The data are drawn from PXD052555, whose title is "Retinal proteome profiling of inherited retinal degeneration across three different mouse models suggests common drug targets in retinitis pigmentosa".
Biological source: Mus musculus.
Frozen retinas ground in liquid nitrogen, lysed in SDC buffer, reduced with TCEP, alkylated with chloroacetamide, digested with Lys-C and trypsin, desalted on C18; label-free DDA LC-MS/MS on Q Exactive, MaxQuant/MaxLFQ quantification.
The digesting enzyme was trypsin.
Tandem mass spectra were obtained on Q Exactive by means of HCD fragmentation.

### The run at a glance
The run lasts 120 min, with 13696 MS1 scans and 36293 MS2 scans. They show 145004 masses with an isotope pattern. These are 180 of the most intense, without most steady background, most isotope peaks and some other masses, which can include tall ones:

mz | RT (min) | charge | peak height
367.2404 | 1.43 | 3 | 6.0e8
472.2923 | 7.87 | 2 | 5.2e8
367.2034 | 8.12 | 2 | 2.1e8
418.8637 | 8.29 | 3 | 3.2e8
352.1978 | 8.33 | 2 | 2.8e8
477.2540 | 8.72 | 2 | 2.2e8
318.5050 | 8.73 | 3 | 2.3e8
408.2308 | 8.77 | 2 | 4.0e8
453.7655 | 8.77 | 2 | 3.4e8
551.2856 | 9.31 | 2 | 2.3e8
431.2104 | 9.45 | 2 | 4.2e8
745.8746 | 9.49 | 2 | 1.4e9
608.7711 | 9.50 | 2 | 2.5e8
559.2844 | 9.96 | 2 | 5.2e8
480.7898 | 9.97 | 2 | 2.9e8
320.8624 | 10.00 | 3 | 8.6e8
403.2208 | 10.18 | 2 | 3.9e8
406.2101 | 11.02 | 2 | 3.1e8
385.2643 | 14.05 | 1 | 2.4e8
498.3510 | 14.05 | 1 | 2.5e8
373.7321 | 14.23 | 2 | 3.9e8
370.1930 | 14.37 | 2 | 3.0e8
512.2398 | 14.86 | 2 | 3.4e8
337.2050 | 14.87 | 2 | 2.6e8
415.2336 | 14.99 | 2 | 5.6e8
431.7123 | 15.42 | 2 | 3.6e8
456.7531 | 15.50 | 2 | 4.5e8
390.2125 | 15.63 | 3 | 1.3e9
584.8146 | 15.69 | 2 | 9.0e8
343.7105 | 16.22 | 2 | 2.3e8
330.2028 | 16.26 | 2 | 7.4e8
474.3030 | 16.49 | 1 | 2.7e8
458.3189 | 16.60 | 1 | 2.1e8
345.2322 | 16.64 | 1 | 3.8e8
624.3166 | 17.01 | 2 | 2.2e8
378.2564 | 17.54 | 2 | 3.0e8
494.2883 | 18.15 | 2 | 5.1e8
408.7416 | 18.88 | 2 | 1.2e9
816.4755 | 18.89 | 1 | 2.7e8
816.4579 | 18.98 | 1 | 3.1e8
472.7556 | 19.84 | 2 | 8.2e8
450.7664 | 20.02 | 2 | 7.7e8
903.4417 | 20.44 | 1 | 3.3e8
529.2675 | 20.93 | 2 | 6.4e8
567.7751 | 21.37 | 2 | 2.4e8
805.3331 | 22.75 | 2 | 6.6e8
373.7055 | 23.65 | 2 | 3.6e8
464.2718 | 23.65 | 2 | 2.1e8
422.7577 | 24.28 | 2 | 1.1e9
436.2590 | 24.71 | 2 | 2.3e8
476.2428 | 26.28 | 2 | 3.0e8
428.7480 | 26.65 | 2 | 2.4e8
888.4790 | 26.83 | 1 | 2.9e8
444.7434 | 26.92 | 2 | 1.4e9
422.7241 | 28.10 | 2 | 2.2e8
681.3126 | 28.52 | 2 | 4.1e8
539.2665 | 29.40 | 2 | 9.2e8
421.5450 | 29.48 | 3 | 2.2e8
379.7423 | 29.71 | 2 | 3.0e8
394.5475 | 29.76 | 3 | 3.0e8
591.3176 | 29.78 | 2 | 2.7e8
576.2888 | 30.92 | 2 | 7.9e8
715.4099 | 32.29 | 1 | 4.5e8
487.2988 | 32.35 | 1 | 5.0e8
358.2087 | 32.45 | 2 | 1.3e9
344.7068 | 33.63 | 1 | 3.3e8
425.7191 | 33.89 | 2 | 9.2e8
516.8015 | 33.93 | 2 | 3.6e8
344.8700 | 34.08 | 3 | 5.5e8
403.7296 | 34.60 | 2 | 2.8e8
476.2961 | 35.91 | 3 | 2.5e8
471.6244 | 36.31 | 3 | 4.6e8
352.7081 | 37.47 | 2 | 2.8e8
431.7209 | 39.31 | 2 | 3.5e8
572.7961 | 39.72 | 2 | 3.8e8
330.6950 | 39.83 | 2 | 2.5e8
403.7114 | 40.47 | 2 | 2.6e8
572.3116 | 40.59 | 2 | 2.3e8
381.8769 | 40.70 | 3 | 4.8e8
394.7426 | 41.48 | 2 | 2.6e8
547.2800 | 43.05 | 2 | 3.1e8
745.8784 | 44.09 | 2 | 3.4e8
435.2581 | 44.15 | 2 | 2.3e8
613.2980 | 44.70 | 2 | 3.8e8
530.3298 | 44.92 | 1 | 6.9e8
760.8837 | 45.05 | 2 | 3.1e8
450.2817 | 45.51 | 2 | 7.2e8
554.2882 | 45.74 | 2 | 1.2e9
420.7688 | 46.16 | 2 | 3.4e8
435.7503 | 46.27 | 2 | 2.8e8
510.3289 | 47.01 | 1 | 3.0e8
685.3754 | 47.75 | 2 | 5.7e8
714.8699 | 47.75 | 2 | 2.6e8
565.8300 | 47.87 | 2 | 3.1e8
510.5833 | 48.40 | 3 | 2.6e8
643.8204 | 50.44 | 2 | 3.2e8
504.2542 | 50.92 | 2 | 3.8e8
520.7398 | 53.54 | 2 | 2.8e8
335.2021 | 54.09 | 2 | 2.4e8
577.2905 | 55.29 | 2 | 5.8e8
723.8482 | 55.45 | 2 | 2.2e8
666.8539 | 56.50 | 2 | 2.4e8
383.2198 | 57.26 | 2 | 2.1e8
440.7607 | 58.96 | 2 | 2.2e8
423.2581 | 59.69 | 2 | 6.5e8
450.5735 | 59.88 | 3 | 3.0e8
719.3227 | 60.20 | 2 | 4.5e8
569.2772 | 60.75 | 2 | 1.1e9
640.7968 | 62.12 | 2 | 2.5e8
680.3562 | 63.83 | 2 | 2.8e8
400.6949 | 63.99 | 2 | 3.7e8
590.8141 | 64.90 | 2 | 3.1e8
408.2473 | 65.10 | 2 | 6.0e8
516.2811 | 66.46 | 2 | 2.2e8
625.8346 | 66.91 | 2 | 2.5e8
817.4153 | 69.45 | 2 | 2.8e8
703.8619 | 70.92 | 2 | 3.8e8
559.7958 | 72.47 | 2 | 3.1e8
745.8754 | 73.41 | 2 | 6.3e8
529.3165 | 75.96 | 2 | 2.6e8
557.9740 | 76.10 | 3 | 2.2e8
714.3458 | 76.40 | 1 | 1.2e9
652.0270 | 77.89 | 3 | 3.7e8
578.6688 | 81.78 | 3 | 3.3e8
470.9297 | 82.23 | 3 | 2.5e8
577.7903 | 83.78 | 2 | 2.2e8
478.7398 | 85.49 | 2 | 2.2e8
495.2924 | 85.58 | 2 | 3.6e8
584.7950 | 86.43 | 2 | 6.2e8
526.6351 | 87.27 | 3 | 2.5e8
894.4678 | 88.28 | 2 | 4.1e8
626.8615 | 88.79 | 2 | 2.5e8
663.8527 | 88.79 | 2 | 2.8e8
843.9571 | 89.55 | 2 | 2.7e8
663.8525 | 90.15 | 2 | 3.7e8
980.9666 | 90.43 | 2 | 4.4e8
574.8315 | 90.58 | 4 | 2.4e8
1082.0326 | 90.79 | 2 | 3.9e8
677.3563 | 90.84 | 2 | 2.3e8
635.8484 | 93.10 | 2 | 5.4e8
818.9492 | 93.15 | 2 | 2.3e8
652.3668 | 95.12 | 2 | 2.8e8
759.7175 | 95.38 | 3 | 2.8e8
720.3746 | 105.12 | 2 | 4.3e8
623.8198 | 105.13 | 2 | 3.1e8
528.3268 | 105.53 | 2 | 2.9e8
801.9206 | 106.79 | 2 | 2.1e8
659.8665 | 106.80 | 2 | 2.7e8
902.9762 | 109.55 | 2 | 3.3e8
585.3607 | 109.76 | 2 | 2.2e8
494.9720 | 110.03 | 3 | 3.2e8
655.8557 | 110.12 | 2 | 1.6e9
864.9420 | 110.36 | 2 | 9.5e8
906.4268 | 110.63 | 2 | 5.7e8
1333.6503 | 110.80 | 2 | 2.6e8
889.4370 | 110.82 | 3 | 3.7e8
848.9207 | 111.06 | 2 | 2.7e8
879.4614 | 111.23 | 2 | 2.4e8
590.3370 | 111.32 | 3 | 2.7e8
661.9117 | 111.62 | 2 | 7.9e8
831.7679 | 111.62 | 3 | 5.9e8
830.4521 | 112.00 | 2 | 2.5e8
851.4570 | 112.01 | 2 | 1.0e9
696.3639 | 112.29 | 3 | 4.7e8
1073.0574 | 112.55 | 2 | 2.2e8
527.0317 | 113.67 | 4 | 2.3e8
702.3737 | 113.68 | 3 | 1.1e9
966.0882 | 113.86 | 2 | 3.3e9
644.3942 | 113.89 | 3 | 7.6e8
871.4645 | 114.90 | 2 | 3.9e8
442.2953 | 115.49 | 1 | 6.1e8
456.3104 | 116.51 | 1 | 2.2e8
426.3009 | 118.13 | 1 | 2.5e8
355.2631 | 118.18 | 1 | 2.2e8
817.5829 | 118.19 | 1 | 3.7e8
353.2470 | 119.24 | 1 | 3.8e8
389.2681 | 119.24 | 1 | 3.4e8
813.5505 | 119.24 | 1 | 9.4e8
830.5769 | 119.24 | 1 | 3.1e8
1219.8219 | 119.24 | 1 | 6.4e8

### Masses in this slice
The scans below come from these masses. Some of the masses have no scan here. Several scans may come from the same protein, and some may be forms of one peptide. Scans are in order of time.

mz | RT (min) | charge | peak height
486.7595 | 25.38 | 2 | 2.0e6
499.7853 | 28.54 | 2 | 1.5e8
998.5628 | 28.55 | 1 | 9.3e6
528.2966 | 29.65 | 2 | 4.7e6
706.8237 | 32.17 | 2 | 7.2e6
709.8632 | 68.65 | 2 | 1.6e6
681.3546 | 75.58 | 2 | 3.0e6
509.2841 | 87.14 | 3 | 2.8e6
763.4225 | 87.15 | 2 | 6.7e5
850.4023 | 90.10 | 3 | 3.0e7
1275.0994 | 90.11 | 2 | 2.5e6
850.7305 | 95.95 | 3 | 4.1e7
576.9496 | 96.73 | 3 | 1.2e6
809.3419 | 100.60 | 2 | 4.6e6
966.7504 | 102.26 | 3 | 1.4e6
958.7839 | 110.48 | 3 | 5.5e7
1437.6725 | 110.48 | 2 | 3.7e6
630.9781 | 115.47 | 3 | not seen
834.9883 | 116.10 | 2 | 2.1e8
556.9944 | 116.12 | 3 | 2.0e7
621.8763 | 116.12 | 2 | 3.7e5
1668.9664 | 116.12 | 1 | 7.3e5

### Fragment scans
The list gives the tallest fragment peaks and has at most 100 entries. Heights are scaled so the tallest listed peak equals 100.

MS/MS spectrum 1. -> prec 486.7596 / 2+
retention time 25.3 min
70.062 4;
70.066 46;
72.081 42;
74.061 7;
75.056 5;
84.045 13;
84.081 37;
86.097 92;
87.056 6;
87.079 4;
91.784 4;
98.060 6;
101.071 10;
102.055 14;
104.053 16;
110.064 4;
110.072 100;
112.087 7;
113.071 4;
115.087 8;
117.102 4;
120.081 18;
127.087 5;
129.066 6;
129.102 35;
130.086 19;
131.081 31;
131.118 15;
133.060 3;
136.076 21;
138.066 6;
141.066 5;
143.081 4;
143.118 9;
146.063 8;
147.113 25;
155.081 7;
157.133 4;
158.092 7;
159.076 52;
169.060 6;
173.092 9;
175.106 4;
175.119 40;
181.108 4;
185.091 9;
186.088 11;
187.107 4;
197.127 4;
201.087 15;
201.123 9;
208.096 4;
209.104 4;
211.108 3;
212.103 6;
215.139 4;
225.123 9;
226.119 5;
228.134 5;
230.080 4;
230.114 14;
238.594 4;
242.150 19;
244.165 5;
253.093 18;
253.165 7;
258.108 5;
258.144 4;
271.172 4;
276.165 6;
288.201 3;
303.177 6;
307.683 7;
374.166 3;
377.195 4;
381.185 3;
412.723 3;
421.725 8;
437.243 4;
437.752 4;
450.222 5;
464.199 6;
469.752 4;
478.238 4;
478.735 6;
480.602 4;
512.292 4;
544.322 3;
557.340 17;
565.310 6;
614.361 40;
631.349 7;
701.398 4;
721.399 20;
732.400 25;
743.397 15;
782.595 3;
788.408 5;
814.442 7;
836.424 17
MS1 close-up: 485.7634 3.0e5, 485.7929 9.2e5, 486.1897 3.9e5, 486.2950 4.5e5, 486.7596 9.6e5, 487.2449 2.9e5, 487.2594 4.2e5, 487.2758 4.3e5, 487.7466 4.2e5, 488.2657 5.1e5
Sequence: SAAEGPALTR - 99%
Source protein: Calcium-binding protein 4 (Cabp4, Q8VHC5)
Fragment ions:
175.119 → y1
276.165 → y2
557.340 → y5
614.361 → y6
307.683 → y6^2
743.397 → y7
814.442 → y8
159.076 → b2
230.114 → b3
158.092 → y1-NH3
141.066 → b2-H2O
212.103 → b3-H2O
131.081 → a2
226.119 → int GPA
258.108 → int AEG
70.066 → immonium P
74.061 → immonium T
84.045 → immonium E-H2O
86.097 → immonium L/I
102.055 → immonium E
112.087 → immonium R-NH3

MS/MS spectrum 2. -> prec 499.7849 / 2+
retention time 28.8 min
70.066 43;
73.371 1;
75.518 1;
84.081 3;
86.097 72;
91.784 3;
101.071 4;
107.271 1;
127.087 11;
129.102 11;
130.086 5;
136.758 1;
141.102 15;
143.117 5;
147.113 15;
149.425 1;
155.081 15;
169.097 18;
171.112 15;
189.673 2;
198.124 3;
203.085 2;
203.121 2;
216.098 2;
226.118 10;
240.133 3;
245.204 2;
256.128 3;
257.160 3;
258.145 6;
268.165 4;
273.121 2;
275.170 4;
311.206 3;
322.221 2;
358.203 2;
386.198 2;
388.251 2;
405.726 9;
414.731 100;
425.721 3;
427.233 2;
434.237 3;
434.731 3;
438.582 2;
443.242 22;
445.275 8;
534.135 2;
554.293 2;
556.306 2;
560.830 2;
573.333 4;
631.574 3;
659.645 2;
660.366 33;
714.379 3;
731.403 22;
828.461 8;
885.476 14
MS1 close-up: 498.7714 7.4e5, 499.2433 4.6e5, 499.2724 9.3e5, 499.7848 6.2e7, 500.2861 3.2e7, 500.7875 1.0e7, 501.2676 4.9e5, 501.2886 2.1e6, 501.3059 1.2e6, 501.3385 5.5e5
Sequence: IGPASQGLQK - 99%
Source protein: Carbonic anhydrase 2 (Ca2, P00920)
Fragment ions:
147.113 → y1
275.170 → y2
388.251 → y3
445.275 → y4
573.333 → y5
660.366 → y6
731.403 → y7
828.461 → y8
414.731 → y8^2
885.476 → y9
443.242 → y9^2
171.112 → b2
268.165 → b3
554.293 → b6
129.102 → y1-H2O
130.086 → y1-NH3
257.160 → y2-H2O
258.145 → y2-NH3
556.306 → y5-NH3
714.379 → y7-NH3
405.726 → y8-H2O^2
434.237 → y9-H2O^2
434.731 → y9-NH3^2
143.117 → a2
127.087 → int GP-CO
141.102 → int PA-CO
155.081 → int GP
169.097 → int PA
216.098 → int SQ
226.118 → int GPA
256.128 → int PAS
273.121 → int SQG
70.066 → immonium P
84.081 → immonium K-NH3
86.097 → immonium L/I
101.071 → immonium Q

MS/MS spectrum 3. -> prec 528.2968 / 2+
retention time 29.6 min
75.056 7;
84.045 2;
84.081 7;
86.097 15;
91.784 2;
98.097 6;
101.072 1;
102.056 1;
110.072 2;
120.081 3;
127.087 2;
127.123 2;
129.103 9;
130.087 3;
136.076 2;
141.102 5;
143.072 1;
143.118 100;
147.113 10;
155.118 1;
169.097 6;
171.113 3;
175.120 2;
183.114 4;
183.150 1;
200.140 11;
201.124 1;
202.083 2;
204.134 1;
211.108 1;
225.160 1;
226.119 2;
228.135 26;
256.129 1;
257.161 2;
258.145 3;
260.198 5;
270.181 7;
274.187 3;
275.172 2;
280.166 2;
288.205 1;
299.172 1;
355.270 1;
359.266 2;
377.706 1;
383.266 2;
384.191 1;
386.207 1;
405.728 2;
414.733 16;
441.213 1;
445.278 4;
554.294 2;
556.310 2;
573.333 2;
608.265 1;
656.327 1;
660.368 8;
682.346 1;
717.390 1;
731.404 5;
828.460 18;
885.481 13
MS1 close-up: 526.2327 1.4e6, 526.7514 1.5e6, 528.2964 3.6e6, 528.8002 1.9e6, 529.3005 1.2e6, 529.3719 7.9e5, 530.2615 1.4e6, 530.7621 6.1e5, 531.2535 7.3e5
Against scan 2, the neutral mass is about 57.02 Da heavier. Recurring here: scan 2's y2, y4, y5, y6, y7, y8, y8^2 and y9. Shifted by that mass: scan 2's b2 to 228.135.
Sequence: [Carbamidomethyl]-IGPASQGLQK - 85%
Source protein: Carbonic anhydrase 2 (Ca2, P00920)
Fragment ions:
147.113 → y1
275.172 → y2
445.278 → y4
573.333 → y5
660.368 → y6
731.404 → y7
828.460 → y8
414.733 → y8^2
885.481 → y9
171.113 → b1
228.135 → b2
129.103 → y1-H2O
130.087 → y1-NH3
257.161 → y2-H2O
258.145 → y2-NH3
556.310 → y5-NH3
405.728 → y8-H2O^2
143.118 → a1
200.140 → a2
141.102 → int PA-CO
169.097 → int PA
226.119 → int GPA
256.129 → int PAS
299.172 → int QGL
384.191 → int PASQ
386.207 → int SQGL
441.213 → int PASQG
554.294 → int PASQGL
84.045 → immonium Q-NH3
84.081 → immonium K-NH3
86.097 → immonium L/I
101.072 → immonium Q

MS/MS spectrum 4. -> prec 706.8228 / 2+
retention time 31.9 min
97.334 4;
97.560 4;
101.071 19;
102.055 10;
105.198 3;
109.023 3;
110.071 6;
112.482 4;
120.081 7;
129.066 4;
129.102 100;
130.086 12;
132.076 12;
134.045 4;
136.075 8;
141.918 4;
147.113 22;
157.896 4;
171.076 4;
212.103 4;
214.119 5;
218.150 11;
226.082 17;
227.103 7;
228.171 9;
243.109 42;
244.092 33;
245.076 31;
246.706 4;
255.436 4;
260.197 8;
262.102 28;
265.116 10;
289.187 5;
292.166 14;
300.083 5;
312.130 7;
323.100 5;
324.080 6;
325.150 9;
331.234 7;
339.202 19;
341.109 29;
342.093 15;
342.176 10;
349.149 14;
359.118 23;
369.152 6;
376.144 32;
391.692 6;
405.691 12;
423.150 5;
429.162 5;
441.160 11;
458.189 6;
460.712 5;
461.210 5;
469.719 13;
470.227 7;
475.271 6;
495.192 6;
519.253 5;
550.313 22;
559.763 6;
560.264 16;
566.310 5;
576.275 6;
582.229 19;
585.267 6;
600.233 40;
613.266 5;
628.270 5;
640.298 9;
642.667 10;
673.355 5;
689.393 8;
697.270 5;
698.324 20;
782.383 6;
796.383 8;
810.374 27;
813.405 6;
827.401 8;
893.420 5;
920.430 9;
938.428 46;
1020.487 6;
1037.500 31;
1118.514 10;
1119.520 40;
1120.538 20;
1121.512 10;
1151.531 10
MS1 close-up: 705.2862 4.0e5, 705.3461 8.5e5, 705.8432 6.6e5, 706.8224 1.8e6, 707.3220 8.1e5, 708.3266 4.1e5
Sequence: SSHGSGSPLQVNQD - 99%
Source protein: LBH domain containing 1 (Lbhd1, A0A087WPA0)
Fragment ions:
134.045 → y1
262.102 → y2
376.144 → y3
813.405 → y7
312.130 → b3
369.152 → b4
600.233 → b7
349.149 → b8^2
810.374 → b9
405.691 → b9^2
938.428 → b10
469.719 → b10^2
1037.500 → b11
519.253 → b11^2
1151.531 → b12
576.275 → b12^2
640.298 → b13^2
244.092 → y2-H2O
245.076 → y2-NH3
359.118 → y3-NH3
458.189 → y4-NH3
585.267 → y5-H2O
796.383 → y7-NH3
495.192 → b6-H2O
582.229 → b7-H2O
920.430 → b10-H2O
460.712 → b10-H2O^2
461.210 → b10-NH3^2
1020.487 → b11-NH3
782.383 → a9
214.119 → int VN
243.109 → int NQ
339.202 → int PLQ
342.176 → int QVN
101.071 → immonium Q
110.071 → immonium H

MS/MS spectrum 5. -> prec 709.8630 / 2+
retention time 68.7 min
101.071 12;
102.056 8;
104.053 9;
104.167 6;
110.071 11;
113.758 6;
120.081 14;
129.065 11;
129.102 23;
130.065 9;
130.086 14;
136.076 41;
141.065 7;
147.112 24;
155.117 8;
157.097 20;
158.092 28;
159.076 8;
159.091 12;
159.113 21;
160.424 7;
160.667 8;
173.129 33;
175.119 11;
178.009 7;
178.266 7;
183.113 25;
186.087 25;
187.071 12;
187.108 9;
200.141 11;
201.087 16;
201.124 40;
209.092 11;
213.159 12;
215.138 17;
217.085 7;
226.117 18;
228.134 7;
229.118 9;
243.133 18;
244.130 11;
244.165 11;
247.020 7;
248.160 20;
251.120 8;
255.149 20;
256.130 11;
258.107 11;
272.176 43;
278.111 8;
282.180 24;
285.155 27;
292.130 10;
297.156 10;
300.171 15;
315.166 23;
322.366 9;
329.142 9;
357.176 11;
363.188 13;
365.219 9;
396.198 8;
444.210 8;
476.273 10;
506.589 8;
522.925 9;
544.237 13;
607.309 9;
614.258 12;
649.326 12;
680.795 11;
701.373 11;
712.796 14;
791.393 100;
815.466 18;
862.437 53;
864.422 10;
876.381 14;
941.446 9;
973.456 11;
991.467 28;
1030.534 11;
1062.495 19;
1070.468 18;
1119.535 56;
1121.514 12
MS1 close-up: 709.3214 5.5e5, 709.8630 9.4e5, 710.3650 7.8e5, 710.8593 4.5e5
Sequence: ISVGAEAPSMIDTK - 99%
Source protein: 5-oxoprolinase (Oplah, Q8K010)
Fragment ions:
147.112 → y1
248.160 → y2
363.188 → y3
476.273 → y4
607.309 → y5
791.393 → y7
396.198 → y7^2
862.437 → y8
991.467 → y9
1062.495 → y10
1119.535 → y11
201.124 → b2
129.102 → y1-H2O
130.086 → y1-NH3
973.456 → y9-H2O
183.113 → b2-H2O
282.180 → b3-H2O
173.129 → a2
226.117 → int SVG-H2O
228.134 → int VGA
244.130 → int SVG
256.130 → int APS
258.107 → int GAE
315.166 → int SVGA
357.176 → int VGAE
102.056 → immonium E
104.053 → immonium M

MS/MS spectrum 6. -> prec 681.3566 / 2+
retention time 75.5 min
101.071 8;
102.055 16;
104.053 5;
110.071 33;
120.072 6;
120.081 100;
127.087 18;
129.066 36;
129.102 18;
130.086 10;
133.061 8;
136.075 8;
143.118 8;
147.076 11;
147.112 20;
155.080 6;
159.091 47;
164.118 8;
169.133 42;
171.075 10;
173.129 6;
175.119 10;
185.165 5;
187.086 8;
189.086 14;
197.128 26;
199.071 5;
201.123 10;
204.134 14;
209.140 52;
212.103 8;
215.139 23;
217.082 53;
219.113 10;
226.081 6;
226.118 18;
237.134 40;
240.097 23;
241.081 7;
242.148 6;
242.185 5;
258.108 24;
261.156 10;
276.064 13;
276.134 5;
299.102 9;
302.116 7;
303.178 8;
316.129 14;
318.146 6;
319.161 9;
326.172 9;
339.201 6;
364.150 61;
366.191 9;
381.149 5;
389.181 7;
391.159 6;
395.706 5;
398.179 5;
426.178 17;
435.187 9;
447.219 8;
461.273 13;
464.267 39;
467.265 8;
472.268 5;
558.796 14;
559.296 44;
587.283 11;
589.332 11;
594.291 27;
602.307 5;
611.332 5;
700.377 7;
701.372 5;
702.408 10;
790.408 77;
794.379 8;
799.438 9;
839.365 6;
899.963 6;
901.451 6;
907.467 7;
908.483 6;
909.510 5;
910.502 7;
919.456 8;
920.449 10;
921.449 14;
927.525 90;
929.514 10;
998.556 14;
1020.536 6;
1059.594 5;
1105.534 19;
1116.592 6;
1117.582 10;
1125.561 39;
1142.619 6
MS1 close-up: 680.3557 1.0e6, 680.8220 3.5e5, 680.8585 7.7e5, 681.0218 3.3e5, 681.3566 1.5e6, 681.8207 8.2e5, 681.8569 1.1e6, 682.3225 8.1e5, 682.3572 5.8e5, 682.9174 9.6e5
Sequence: TDFAPQLQSLNK - 99%
Source protein: Serine hydrolase BPHL (Bphl, Q8R164)
Fragment ions:
147.112 → y1
261.156 → y2
461.273 → y4
589.332 → y5
702.408 → y6
927.525 → y8
464.267 → y8^2
998.556 → y9
217.082 → b2
364.150 → b3
435.187 → b4
901.451 → b8
129.102 → y1-H2O
130.086 → y1-NH3
909.510 → y8-H2O
910.502 → y8-NH3
199.071 → b2-H2O
189.086 → a2
339.201 → int PQL
467.265 → int PQLQ
101.071 → immonium Q
120.081 → immonium F
Likely also present: EQWEPVFQDGK/2 at m/z 681.82, with y2 204.134, b2 258.108, y3 319.161, y4 447.219, y5 594.291, y7 790.408, y8 919.456, y9 1105.534

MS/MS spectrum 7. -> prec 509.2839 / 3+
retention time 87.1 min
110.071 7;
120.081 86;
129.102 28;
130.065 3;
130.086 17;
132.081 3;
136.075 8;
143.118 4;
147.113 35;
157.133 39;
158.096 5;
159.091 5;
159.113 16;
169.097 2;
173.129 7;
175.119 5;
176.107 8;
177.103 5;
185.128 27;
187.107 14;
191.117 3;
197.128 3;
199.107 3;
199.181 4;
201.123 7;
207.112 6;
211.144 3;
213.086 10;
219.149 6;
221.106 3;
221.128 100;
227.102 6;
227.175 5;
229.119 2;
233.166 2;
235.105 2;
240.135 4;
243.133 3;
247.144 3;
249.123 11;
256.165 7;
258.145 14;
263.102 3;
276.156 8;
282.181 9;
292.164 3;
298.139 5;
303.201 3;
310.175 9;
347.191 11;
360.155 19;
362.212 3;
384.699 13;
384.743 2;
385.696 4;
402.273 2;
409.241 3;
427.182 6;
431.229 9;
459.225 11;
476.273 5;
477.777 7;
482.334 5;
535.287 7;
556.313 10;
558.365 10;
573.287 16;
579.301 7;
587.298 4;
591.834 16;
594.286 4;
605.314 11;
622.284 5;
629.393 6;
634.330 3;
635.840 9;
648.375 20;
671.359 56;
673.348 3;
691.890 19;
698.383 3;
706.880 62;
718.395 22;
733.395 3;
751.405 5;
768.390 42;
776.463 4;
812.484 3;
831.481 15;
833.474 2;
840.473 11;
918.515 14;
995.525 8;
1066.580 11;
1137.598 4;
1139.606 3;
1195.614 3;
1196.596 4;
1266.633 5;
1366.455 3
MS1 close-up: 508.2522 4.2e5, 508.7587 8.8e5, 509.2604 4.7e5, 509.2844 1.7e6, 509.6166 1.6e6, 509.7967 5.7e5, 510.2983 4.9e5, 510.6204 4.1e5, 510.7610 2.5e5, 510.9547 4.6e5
Sequence: IAALWRELPEAEK - 99%
Source protein: Transcription factor A, mitochondrial (Tfam, P40630)
Fragment ions:
147.113 → y1
276.156 → y2
347.191 → y3
573.287 → y5
579.301 → y9^2
635.840 → y10^2
671.359 → y11^2
706.880 → y12^2
185.128 → b2
256.165 → b3
840.473 → b7
129.102 → y1-H2O
130.086 → y1-NH3
258.145 → y2-H2O
157.133 → a2
298.139 → int PEA
427.182 → int PEAE
159.091 → immonium W

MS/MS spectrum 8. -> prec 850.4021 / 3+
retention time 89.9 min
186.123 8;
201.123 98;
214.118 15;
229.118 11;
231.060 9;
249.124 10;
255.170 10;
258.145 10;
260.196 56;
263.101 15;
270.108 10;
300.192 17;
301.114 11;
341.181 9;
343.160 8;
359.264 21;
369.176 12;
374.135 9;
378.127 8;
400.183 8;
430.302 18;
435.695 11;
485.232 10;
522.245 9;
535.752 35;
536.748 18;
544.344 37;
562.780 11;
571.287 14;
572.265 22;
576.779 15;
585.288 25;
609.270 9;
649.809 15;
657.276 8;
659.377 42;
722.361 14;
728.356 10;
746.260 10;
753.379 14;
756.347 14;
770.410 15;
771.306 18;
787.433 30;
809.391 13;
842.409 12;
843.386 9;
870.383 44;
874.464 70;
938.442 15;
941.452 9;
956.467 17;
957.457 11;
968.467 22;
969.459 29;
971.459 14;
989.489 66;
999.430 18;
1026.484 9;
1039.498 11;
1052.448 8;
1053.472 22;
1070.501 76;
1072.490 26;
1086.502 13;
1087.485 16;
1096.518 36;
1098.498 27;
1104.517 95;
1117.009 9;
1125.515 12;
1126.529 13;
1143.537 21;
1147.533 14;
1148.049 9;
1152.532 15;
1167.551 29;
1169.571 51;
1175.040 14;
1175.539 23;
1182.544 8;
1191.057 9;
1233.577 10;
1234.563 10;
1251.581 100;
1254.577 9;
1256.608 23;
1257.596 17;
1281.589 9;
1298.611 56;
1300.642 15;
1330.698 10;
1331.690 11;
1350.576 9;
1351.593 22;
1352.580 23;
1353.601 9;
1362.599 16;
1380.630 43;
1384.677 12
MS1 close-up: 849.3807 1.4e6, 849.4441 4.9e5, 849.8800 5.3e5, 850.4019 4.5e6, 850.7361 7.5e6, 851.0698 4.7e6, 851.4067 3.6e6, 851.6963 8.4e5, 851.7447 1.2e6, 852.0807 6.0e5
Sequence: SIVNNGHSFNVEFDDSQDNAVLK - 99%
Source protein: Carbonic anhydrase 2 (Ca2, P00920)
Fragment ions:
260.196 → y2
359.264 → y3
430.302 → y4
544.344 → y5
659.377 → y6
787.433 → y7
874.464 → y8
989.489 → y9
1104.517 → y10
1251.581 → y11
1380.630 → y12
1125.515 → y20^2
1175.040 → y21^2
201.123 → b2
300.192 → b3
722.361 → b7
809.391 → b8
956.467 → b9
1070.501 → b10
535.752 → b10^2
1169.571 → b11
1298.611 → b12
649.809 → b12^2
770.410 → y7-NH3
1086.502 → y10-H2O
1087.485 → y10-NH3
1233.577 → y11-H2O
1234.563 → y11-NH3
938.442 → b9-H2O
1053.472 → b10-NH3
1152.532 → b11-NH3
576.779 → b11-NH3^2
1281.589 → b12-NH3
186.123 → int VN-CO
214.118 → int VN
229.118 → int VE
231.060 → int DD
263.101 → int FD
301.114 → int DNA
343.160 → int NVE
378.127 → int FDD
400.183 → int DNAV
1175.539 → y21^2+i

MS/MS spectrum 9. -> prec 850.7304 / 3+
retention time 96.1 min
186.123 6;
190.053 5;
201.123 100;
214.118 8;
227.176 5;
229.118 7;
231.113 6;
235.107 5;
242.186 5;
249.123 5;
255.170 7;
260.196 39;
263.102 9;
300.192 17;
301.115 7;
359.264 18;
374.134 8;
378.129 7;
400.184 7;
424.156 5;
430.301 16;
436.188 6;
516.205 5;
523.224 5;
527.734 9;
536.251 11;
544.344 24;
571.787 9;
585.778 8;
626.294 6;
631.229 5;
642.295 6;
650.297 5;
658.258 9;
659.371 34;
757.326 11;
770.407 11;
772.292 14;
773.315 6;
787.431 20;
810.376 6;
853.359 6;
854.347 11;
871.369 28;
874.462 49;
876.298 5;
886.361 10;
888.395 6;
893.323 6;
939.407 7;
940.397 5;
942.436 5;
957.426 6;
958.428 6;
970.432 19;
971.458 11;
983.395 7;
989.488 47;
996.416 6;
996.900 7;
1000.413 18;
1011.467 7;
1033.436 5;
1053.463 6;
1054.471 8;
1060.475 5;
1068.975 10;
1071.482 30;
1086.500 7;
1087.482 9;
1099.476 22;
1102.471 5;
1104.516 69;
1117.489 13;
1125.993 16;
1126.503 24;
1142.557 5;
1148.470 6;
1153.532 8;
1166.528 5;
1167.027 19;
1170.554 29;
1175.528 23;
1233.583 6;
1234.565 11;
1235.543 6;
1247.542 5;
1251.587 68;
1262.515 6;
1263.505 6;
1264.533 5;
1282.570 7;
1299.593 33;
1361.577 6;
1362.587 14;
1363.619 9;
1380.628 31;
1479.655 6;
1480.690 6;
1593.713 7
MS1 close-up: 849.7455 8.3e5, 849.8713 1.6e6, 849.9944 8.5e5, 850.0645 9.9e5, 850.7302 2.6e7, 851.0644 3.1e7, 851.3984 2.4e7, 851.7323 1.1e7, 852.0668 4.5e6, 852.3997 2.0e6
Relative to scan 8, the neutral mass is about 0.98 Da heavier. The peaks in common include scan 8's y5, y6, y7, y8, y9, y10, y11 and y12. Shifted by that mass, divided by the ion's charge: scan 8's b8 to 810.376, b10 to 1071.482, b10^2 to 536.251, b11 to 1170.554, b12 to 1299.593.
Sequence: SIVNN[Deamidated]GHSFNVEFDDSQDNAVLK - 95%
Source protein: Carbonic anhydrase 2 (Ca2, P00920)
Fragment ions:
260.196 → y2
359.264 → y3
430.301 → y4
544.344 → y5
659.371 → y6
787.431 → y7
874.462 → y8
989.488 → y9
1104.516 → y10
1251.587 → y11
626.294 → y11^2
1380.628 → y12
1011.467 → y18^2
1068.975 → y19^2
1125.993 → y20^2
1175.528 → y21^2
201.123 → b2
300.192 → b3
810.376 → b8
1071.482 → b10
536.251 → b10^2
1170.554 → b11
585.778 → b11^2
1299.593 → b12
650.297 → b12^2
242.186 → y2-H2O
770.407 → y7-NH3
1086.500 → y10-H2O
1087.482 → y10-NH3
1233.583 → y11-H2O
1234.565 → y11-NH3
1117.489 → y20-NH3^2
1166.528 → y21-H2O^2
1167.027 → y21-NH3^2
1053.463 → b10-H2O
527.734 → b10-NH3^2
1153.532 → b11-NH3
1282.570 → b12-NH3
1142.557 → a11
186.123 → int VN-CO
214.118 → int VN
229.118 → int VE
235.107 → int SF
263.102 → int FD
301.115 → int DNA
378.129 → int FDD
400.184 → int DNAV
424.156 → int NN[Deamidated]GH
1054.471 → b10-H2O+i
1126.503 → y20^2+i

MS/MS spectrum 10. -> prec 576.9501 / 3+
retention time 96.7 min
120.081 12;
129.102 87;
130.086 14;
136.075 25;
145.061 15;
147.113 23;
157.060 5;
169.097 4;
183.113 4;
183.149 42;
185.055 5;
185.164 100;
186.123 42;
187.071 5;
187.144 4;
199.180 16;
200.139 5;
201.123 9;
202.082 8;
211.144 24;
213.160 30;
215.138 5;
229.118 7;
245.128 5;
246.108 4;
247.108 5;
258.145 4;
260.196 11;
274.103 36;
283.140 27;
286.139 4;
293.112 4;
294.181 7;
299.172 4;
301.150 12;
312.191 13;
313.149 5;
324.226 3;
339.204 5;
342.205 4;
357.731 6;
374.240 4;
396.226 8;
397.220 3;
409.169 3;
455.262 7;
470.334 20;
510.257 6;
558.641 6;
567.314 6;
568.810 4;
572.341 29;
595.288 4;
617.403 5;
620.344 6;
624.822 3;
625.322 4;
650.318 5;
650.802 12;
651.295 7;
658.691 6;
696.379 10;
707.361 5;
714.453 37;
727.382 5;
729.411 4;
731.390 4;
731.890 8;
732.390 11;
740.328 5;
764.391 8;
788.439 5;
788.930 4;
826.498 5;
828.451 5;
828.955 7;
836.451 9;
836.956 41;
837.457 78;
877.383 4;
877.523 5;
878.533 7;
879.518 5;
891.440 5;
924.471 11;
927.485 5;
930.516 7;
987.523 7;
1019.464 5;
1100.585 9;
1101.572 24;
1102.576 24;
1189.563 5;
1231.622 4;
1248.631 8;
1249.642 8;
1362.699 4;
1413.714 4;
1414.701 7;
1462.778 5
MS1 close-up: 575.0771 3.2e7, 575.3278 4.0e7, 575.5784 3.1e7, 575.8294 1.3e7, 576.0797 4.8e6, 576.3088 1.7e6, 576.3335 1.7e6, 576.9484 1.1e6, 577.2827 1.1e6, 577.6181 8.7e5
Sequence: SNPIQGLAAHWDYEK - 90%
Source protein: Cytochrome c oxidase subunit 4 isoform 2, mitochondrial (Cox4i2, Q91W29)
Fragment ions:
147.113 → y1
740.328 → y5
877.383 → y6
1019.464 → y8
1189.563 → y10
595.288 → y10^2
764.391 → y13^2
202.082 → b2
129.102 → y1-H2O
130.086 → y1-NH3
258.145 → y2-H2O
650.318 → y11-H2O^2
650.802 → y11-NH3^2
185.055 → b2-NH3
136.075 → immonium Y

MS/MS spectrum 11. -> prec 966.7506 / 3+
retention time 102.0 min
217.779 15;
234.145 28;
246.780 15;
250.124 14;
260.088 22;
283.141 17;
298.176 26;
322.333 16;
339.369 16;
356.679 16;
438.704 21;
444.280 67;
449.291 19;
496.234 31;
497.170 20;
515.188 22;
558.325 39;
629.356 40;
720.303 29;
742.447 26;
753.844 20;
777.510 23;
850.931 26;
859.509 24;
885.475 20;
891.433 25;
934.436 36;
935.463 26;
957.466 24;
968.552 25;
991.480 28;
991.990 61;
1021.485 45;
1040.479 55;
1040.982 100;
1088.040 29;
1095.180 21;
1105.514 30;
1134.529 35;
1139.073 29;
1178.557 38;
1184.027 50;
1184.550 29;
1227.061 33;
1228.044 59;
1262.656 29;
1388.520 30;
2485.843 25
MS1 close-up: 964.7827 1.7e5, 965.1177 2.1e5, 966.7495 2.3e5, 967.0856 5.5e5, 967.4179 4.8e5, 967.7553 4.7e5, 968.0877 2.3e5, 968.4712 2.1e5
Sequence: DGSWSGDNPDSPWHPES[Phospho]PQLANPLSK - 55%; DGSWSGDNPDS[Phospho]PWHPESPQLANPLSK - 25%
The doubt is over which residue is modified.
Source protein: LBH domain containing 1 (Lbhd1, A0A087WPA0), if the peptide is right
Fragment ions under the best match:
234.145 → y2
444.280 → y4
558.325 → y5
629.356 → y6
742.447 → y7
934.436 → y16^2
1040.479 → y18^2
260.088 → b3
991.480 → y18-H3PO4^2
1134.529 → y21-H3PO4^2
515.188 → b5-H2O
283.141 → int ANP
298.176 → int PLS
991.990 → y18-H3PO4^2+i
1040.982 → y18^2+i

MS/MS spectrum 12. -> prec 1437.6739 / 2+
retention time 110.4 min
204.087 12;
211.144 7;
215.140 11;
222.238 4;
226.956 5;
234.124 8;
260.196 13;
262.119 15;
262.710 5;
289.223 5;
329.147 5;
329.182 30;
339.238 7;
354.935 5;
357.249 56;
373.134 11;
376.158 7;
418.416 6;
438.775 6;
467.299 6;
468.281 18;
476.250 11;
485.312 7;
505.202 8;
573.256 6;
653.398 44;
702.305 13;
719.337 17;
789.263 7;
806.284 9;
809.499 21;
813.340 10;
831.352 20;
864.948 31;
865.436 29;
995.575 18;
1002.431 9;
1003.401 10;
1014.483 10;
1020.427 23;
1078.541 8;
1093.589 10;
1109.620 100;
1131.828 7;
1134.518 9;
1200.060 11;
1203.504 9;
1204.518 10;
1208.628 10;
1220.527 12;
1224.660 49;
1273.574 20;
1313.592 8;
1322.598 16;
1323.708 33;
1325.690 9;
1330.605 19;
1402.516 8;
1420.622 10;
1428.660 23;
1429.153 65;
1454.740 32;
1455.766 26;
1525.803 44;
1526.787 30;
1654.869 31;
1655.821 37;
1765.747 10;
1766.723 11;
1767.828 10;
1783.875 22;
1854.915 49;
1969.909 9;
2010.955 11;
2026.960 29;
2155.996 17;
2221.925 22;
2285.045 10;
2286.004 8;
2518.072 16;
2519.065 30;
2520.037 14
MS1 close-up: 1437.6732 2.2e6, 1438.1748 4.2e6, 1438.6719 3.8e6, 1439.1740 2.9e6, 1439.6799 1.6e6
Sequence: TLNFNEEGDAEEAMVDNWRPAQPLK - 99%
Source protein: Carbonic anhydrase 2 (Ca2, P00920)
Fragment ions:
260.196 → y2
357.249 → y3
485.312 → y4
653.398 → y6
809.499 → y7
995.575 → y8
1109.620 → y9
1224.660 → y10
1323.708 → y11
1454.740 → y12
1525.803 → y13
1654.869 → y14
1783.875 → y15
1854.915 → y16
1969.909 → y17
2026.960 → y18
2155.996 → y19
2285.045 → y20
1200.060 → y21^2
1273.574 → y22^2
1330.605 → y23^2
215.140 → b2
329.182 → b3
476.250 → b4
719.337 → b6
1020.427 → b9
1220.527 → b11
1765.747 → b16
2221.925 → b19
2518.072 → b22
339.238 → y3-H2O
467.299 → y4-H2O
468.281 → y4-NH3
1134.518 → y20-NH3^2
573.256 → b5-NH3
702.305 → b6-NH3
831.352 → b7-NH3
1002.431 → b9-H2O
1003.401 → b9-NH3
1203.504 → b11-NH3
1428.660 → precursor-H2O^2
1429.153 → precursor-NH3^2
211.144 → int PL
234.124 → int NF-CO
262.119 → int NF
329.147 → int VDN
373.134 → int NEE
376.158 → int NFN
505.202 → int NFNE
1204.518 → b11-NH3+i
2519.065 → b22+i

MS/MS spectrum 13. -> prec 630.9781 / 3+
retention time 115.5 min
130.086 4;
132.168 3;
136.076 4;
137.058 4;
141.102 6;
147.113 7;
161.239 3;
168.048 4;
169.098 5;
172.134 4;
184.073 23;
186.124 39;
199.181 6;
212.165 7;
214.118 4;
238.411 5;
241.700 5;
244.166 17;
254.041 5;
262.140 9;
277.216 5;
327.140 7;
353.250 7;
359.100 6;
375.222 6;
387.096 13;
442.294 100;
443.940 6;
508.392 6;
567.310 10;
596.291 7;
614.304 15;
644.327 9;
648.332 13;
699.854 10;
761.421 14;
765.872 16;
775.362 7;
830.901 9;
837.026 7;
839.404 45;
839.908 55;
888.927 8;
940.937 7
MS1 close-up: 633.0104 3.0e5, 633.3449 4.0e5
Sequence: NVFDEAILAALEPPEPK, carrying a calcium ion in place of two protons (+37.947 Da) at an undetermined site - 25%
Source protein: Cell division control protein 42 homolog (Cdc42, P60766), if the peptide is right
Fragment ions:
147.113 → y1
244.166 → y2
567.310 → y5
765.872 → y14^2
839.404 → y15^2
888.927 → y16^2
214.118 → b2
130.086 → y1-NH3
830.901 → y15-NH3^2
186.124 → a2
839.908 → y15^2+i

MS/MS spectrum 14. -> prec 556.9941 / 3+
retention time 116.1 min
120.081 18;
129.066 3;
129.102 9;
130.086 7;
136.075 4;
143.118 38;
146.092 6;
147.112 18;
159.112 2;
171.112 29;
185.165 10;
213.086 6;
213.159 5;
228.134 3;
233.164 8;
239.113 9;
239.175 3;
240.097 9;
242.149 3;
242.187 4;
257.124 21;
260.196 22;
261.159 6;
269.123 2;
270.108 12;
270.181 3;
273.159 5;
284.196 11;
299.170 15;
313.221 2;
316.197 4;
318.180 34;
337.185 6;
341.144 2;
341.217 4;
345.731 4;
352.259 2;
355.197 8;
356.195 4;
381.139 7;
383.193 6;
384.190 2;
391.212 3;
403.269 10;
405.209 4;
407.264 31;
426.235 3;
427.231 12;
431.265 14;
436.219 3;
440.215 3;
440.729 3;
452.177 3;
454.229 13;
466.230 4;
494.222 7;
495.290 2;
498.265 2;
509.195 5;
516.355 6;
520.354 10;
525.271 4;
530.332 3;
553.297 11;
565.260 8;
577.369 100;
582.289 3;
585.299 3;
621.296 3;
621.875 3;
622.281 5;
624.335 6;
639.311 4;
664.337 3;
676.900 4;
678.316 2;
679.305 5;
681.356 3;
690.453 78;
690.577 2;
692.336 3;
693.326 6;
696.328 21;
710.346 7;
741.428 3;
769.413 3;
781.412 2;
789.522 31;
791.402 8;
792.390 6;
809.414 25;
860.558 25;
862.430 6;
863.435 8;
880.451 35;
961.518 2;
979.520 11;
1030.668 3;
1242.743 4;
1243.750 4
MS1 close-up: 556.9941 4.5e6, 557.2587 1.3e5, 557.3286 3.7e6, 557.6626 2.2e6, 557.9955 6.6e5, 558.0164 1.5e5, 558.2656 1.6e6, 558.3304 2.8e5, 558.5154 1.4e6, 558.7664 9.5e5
Sequence: AVQQPDGLAVLGIFLK - 99%
Source protein: Carbonic anhydrase 2 (Ca2, P00920)
Fragment ions:
147.112 → y1
260.196 → y2
407.264 → y3
577.369 → y5
690.453 → y6
345.731 → y6^2
789.522 → y7
860.558 → y8
1030.668 → y10
1242.743 → y12
621.875 → y12^2
171.112 → b2
299.170 → b3
427.231 → b4
639.311 → b6
696.328 → b7
809.414 → b8
880.451 → b9
979.520 → b10
129.102 → y1-H2O
130.086 → y1-NH3
242.187 → y2-H2O
676.900 → y13-H2O^2
621.296 → b6-H2O
622.281 → b6-NH3
678.316 → b7-H2O
679.305 → b7-NH3
791.402 → b8-H2O
792.390 → b8-NH3
143.118 → a2
185.165 → int VL-CO
213.086 → int PD
213.159 → int VL
228.134 → int VQ
233.164 → int IF-CO
242.149 → int GLA
257.124 → int QQ
261.159 → int IF
270.108 → int PDG
270.181 → int VLG
284.196 → int LAV
318.180 → int GIF
341.144 → int QPD
341.217 → int GLAV
356.195 → int VQQ
383.193 → int PDGL
431.265 → int LGIF
454.229 → int PDGLA
553.297 → int PDGLAV
120.081 → immonium F
1243.750 → y12+i

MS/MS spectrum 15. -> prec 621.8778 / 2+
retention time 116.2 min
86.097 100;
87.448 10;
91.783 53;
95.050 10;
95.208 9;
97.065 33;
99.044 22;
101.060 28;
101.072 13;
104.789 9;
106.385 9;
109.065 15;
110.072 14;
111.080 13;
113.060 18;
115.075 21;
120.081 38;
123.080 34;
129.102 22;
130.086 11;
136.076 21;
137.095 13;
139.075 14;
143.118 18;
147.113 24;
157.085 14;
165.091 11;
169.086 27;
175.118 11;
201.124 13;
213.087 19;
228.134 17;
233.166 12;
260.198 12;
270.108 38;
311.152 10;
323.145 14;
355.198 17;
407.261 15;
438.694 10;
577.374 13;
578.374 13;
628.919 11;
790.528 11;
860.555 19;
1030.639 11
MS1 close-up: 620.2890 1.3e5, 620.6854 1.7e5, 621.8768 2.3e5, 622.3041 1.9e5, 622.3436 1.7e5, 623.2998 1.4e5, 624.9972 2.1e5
Relative to scan 14, this peptide measures about 426.22 Da lighter. The two peak together, so the shorter may have broken off the longer in the ion source. The peaks in common include that scan's y1, y2, y3, y5 and y8. Shifted by that mass: that scan's b6 to 213.087 (b2 here), b7 to 270.108 (b3 here).
Sequence: PDGLAVLGIFLK - 99%
Source protein: Carbonic anhydrase 2 (Ca2, P00920)
Fragment ions:
147.113 → y1
260.198 → y2
407.261 → y3
577.374 → y5
860.555 → y8
213.087 → b2
270.108 → b3
129.102 → y1-H2O
130.086 → y1-NH3
86.097 → immonium L/I
120.081 → immonium F

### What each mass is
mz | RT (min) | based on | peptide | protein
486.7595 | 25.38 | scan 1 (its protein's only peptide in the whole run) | SAAEGPALTR | Cabp4 (rests on one peptide)
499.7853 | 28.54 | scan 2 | IGPASQGLQK | Ca2
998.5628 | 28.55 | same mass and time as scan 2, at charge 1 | IGPASQGLQK | Ca2
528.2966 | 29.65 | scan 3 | [Carbamidomethyl]-IGPASQGLQK | Ca2
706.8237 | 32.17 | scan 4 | SSHGSGSPLQVNQD | Lbhd1
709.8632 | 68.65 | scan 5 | ISVGAEAPSMIDTK | Oplah
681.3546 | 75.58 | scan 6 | TDFAPQLQSLNK | Bphl
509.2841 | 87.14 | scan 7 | IAALWRELPEAEK | Tfam
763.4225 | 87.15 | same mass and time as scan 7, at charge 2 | IAALWRELPEAEK | Tfam
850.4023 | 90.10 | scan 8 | SIVNNGHSFNVEFDDSQDNAVLK | Ca2
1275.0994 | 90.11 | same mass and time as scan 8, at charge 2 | SIVNNGHSFNVEFDDSQDNAVLK | Ca2
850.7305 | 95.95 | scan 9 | SIVNN[Deamidated]GHSFNVEFDDSQDNAVLK | Ca2
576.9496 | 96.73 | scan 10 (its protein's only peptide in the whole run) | SNPIQGLAAHWDYEK | Cox4i2 (rests on one peptide)
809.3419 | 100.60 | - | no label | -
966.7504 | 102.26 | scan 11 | DGSWSGDNPDSPWHPES[Phospho]PQLANPLSK (uncertain) | Lbhd1, if the peptide is right
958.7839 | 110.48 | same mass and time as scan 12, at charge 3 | TLNFNEEGDAEEAMVDNWRPAQPLK | Ca2
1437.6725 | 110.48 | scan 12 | TLNFNEEGDAEEAMVDNWRPAQPLK | Ca2
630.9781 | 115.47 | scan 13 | NVFDEAILAALEPPEPK with a calcium ion in place of two protons (+37.947 Da) (unlocalised) (only a guess) | Cdc42, if the peptide is right
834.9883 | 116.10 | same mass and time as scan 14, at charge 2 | AVQQPDGLAVLGIFLK | Ca2
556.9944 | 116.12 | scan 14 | AVQQPDGLAVLGIFLK | Ca2
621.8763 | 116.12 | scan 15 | PDGLAVLGIFLK | Ca2
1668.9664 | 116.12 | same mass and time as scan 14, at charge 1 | AVQQPDGLAVLGIFLK | Ca2

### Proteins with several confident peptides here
- Scans 2, 3, 8, 9, 12, 14 and 15: 5 peptides of Carbonic anhydrase 2 (Ca2, P00920). These scans cover residues 58-80, 133-158 and 227-251 of its 260 residues.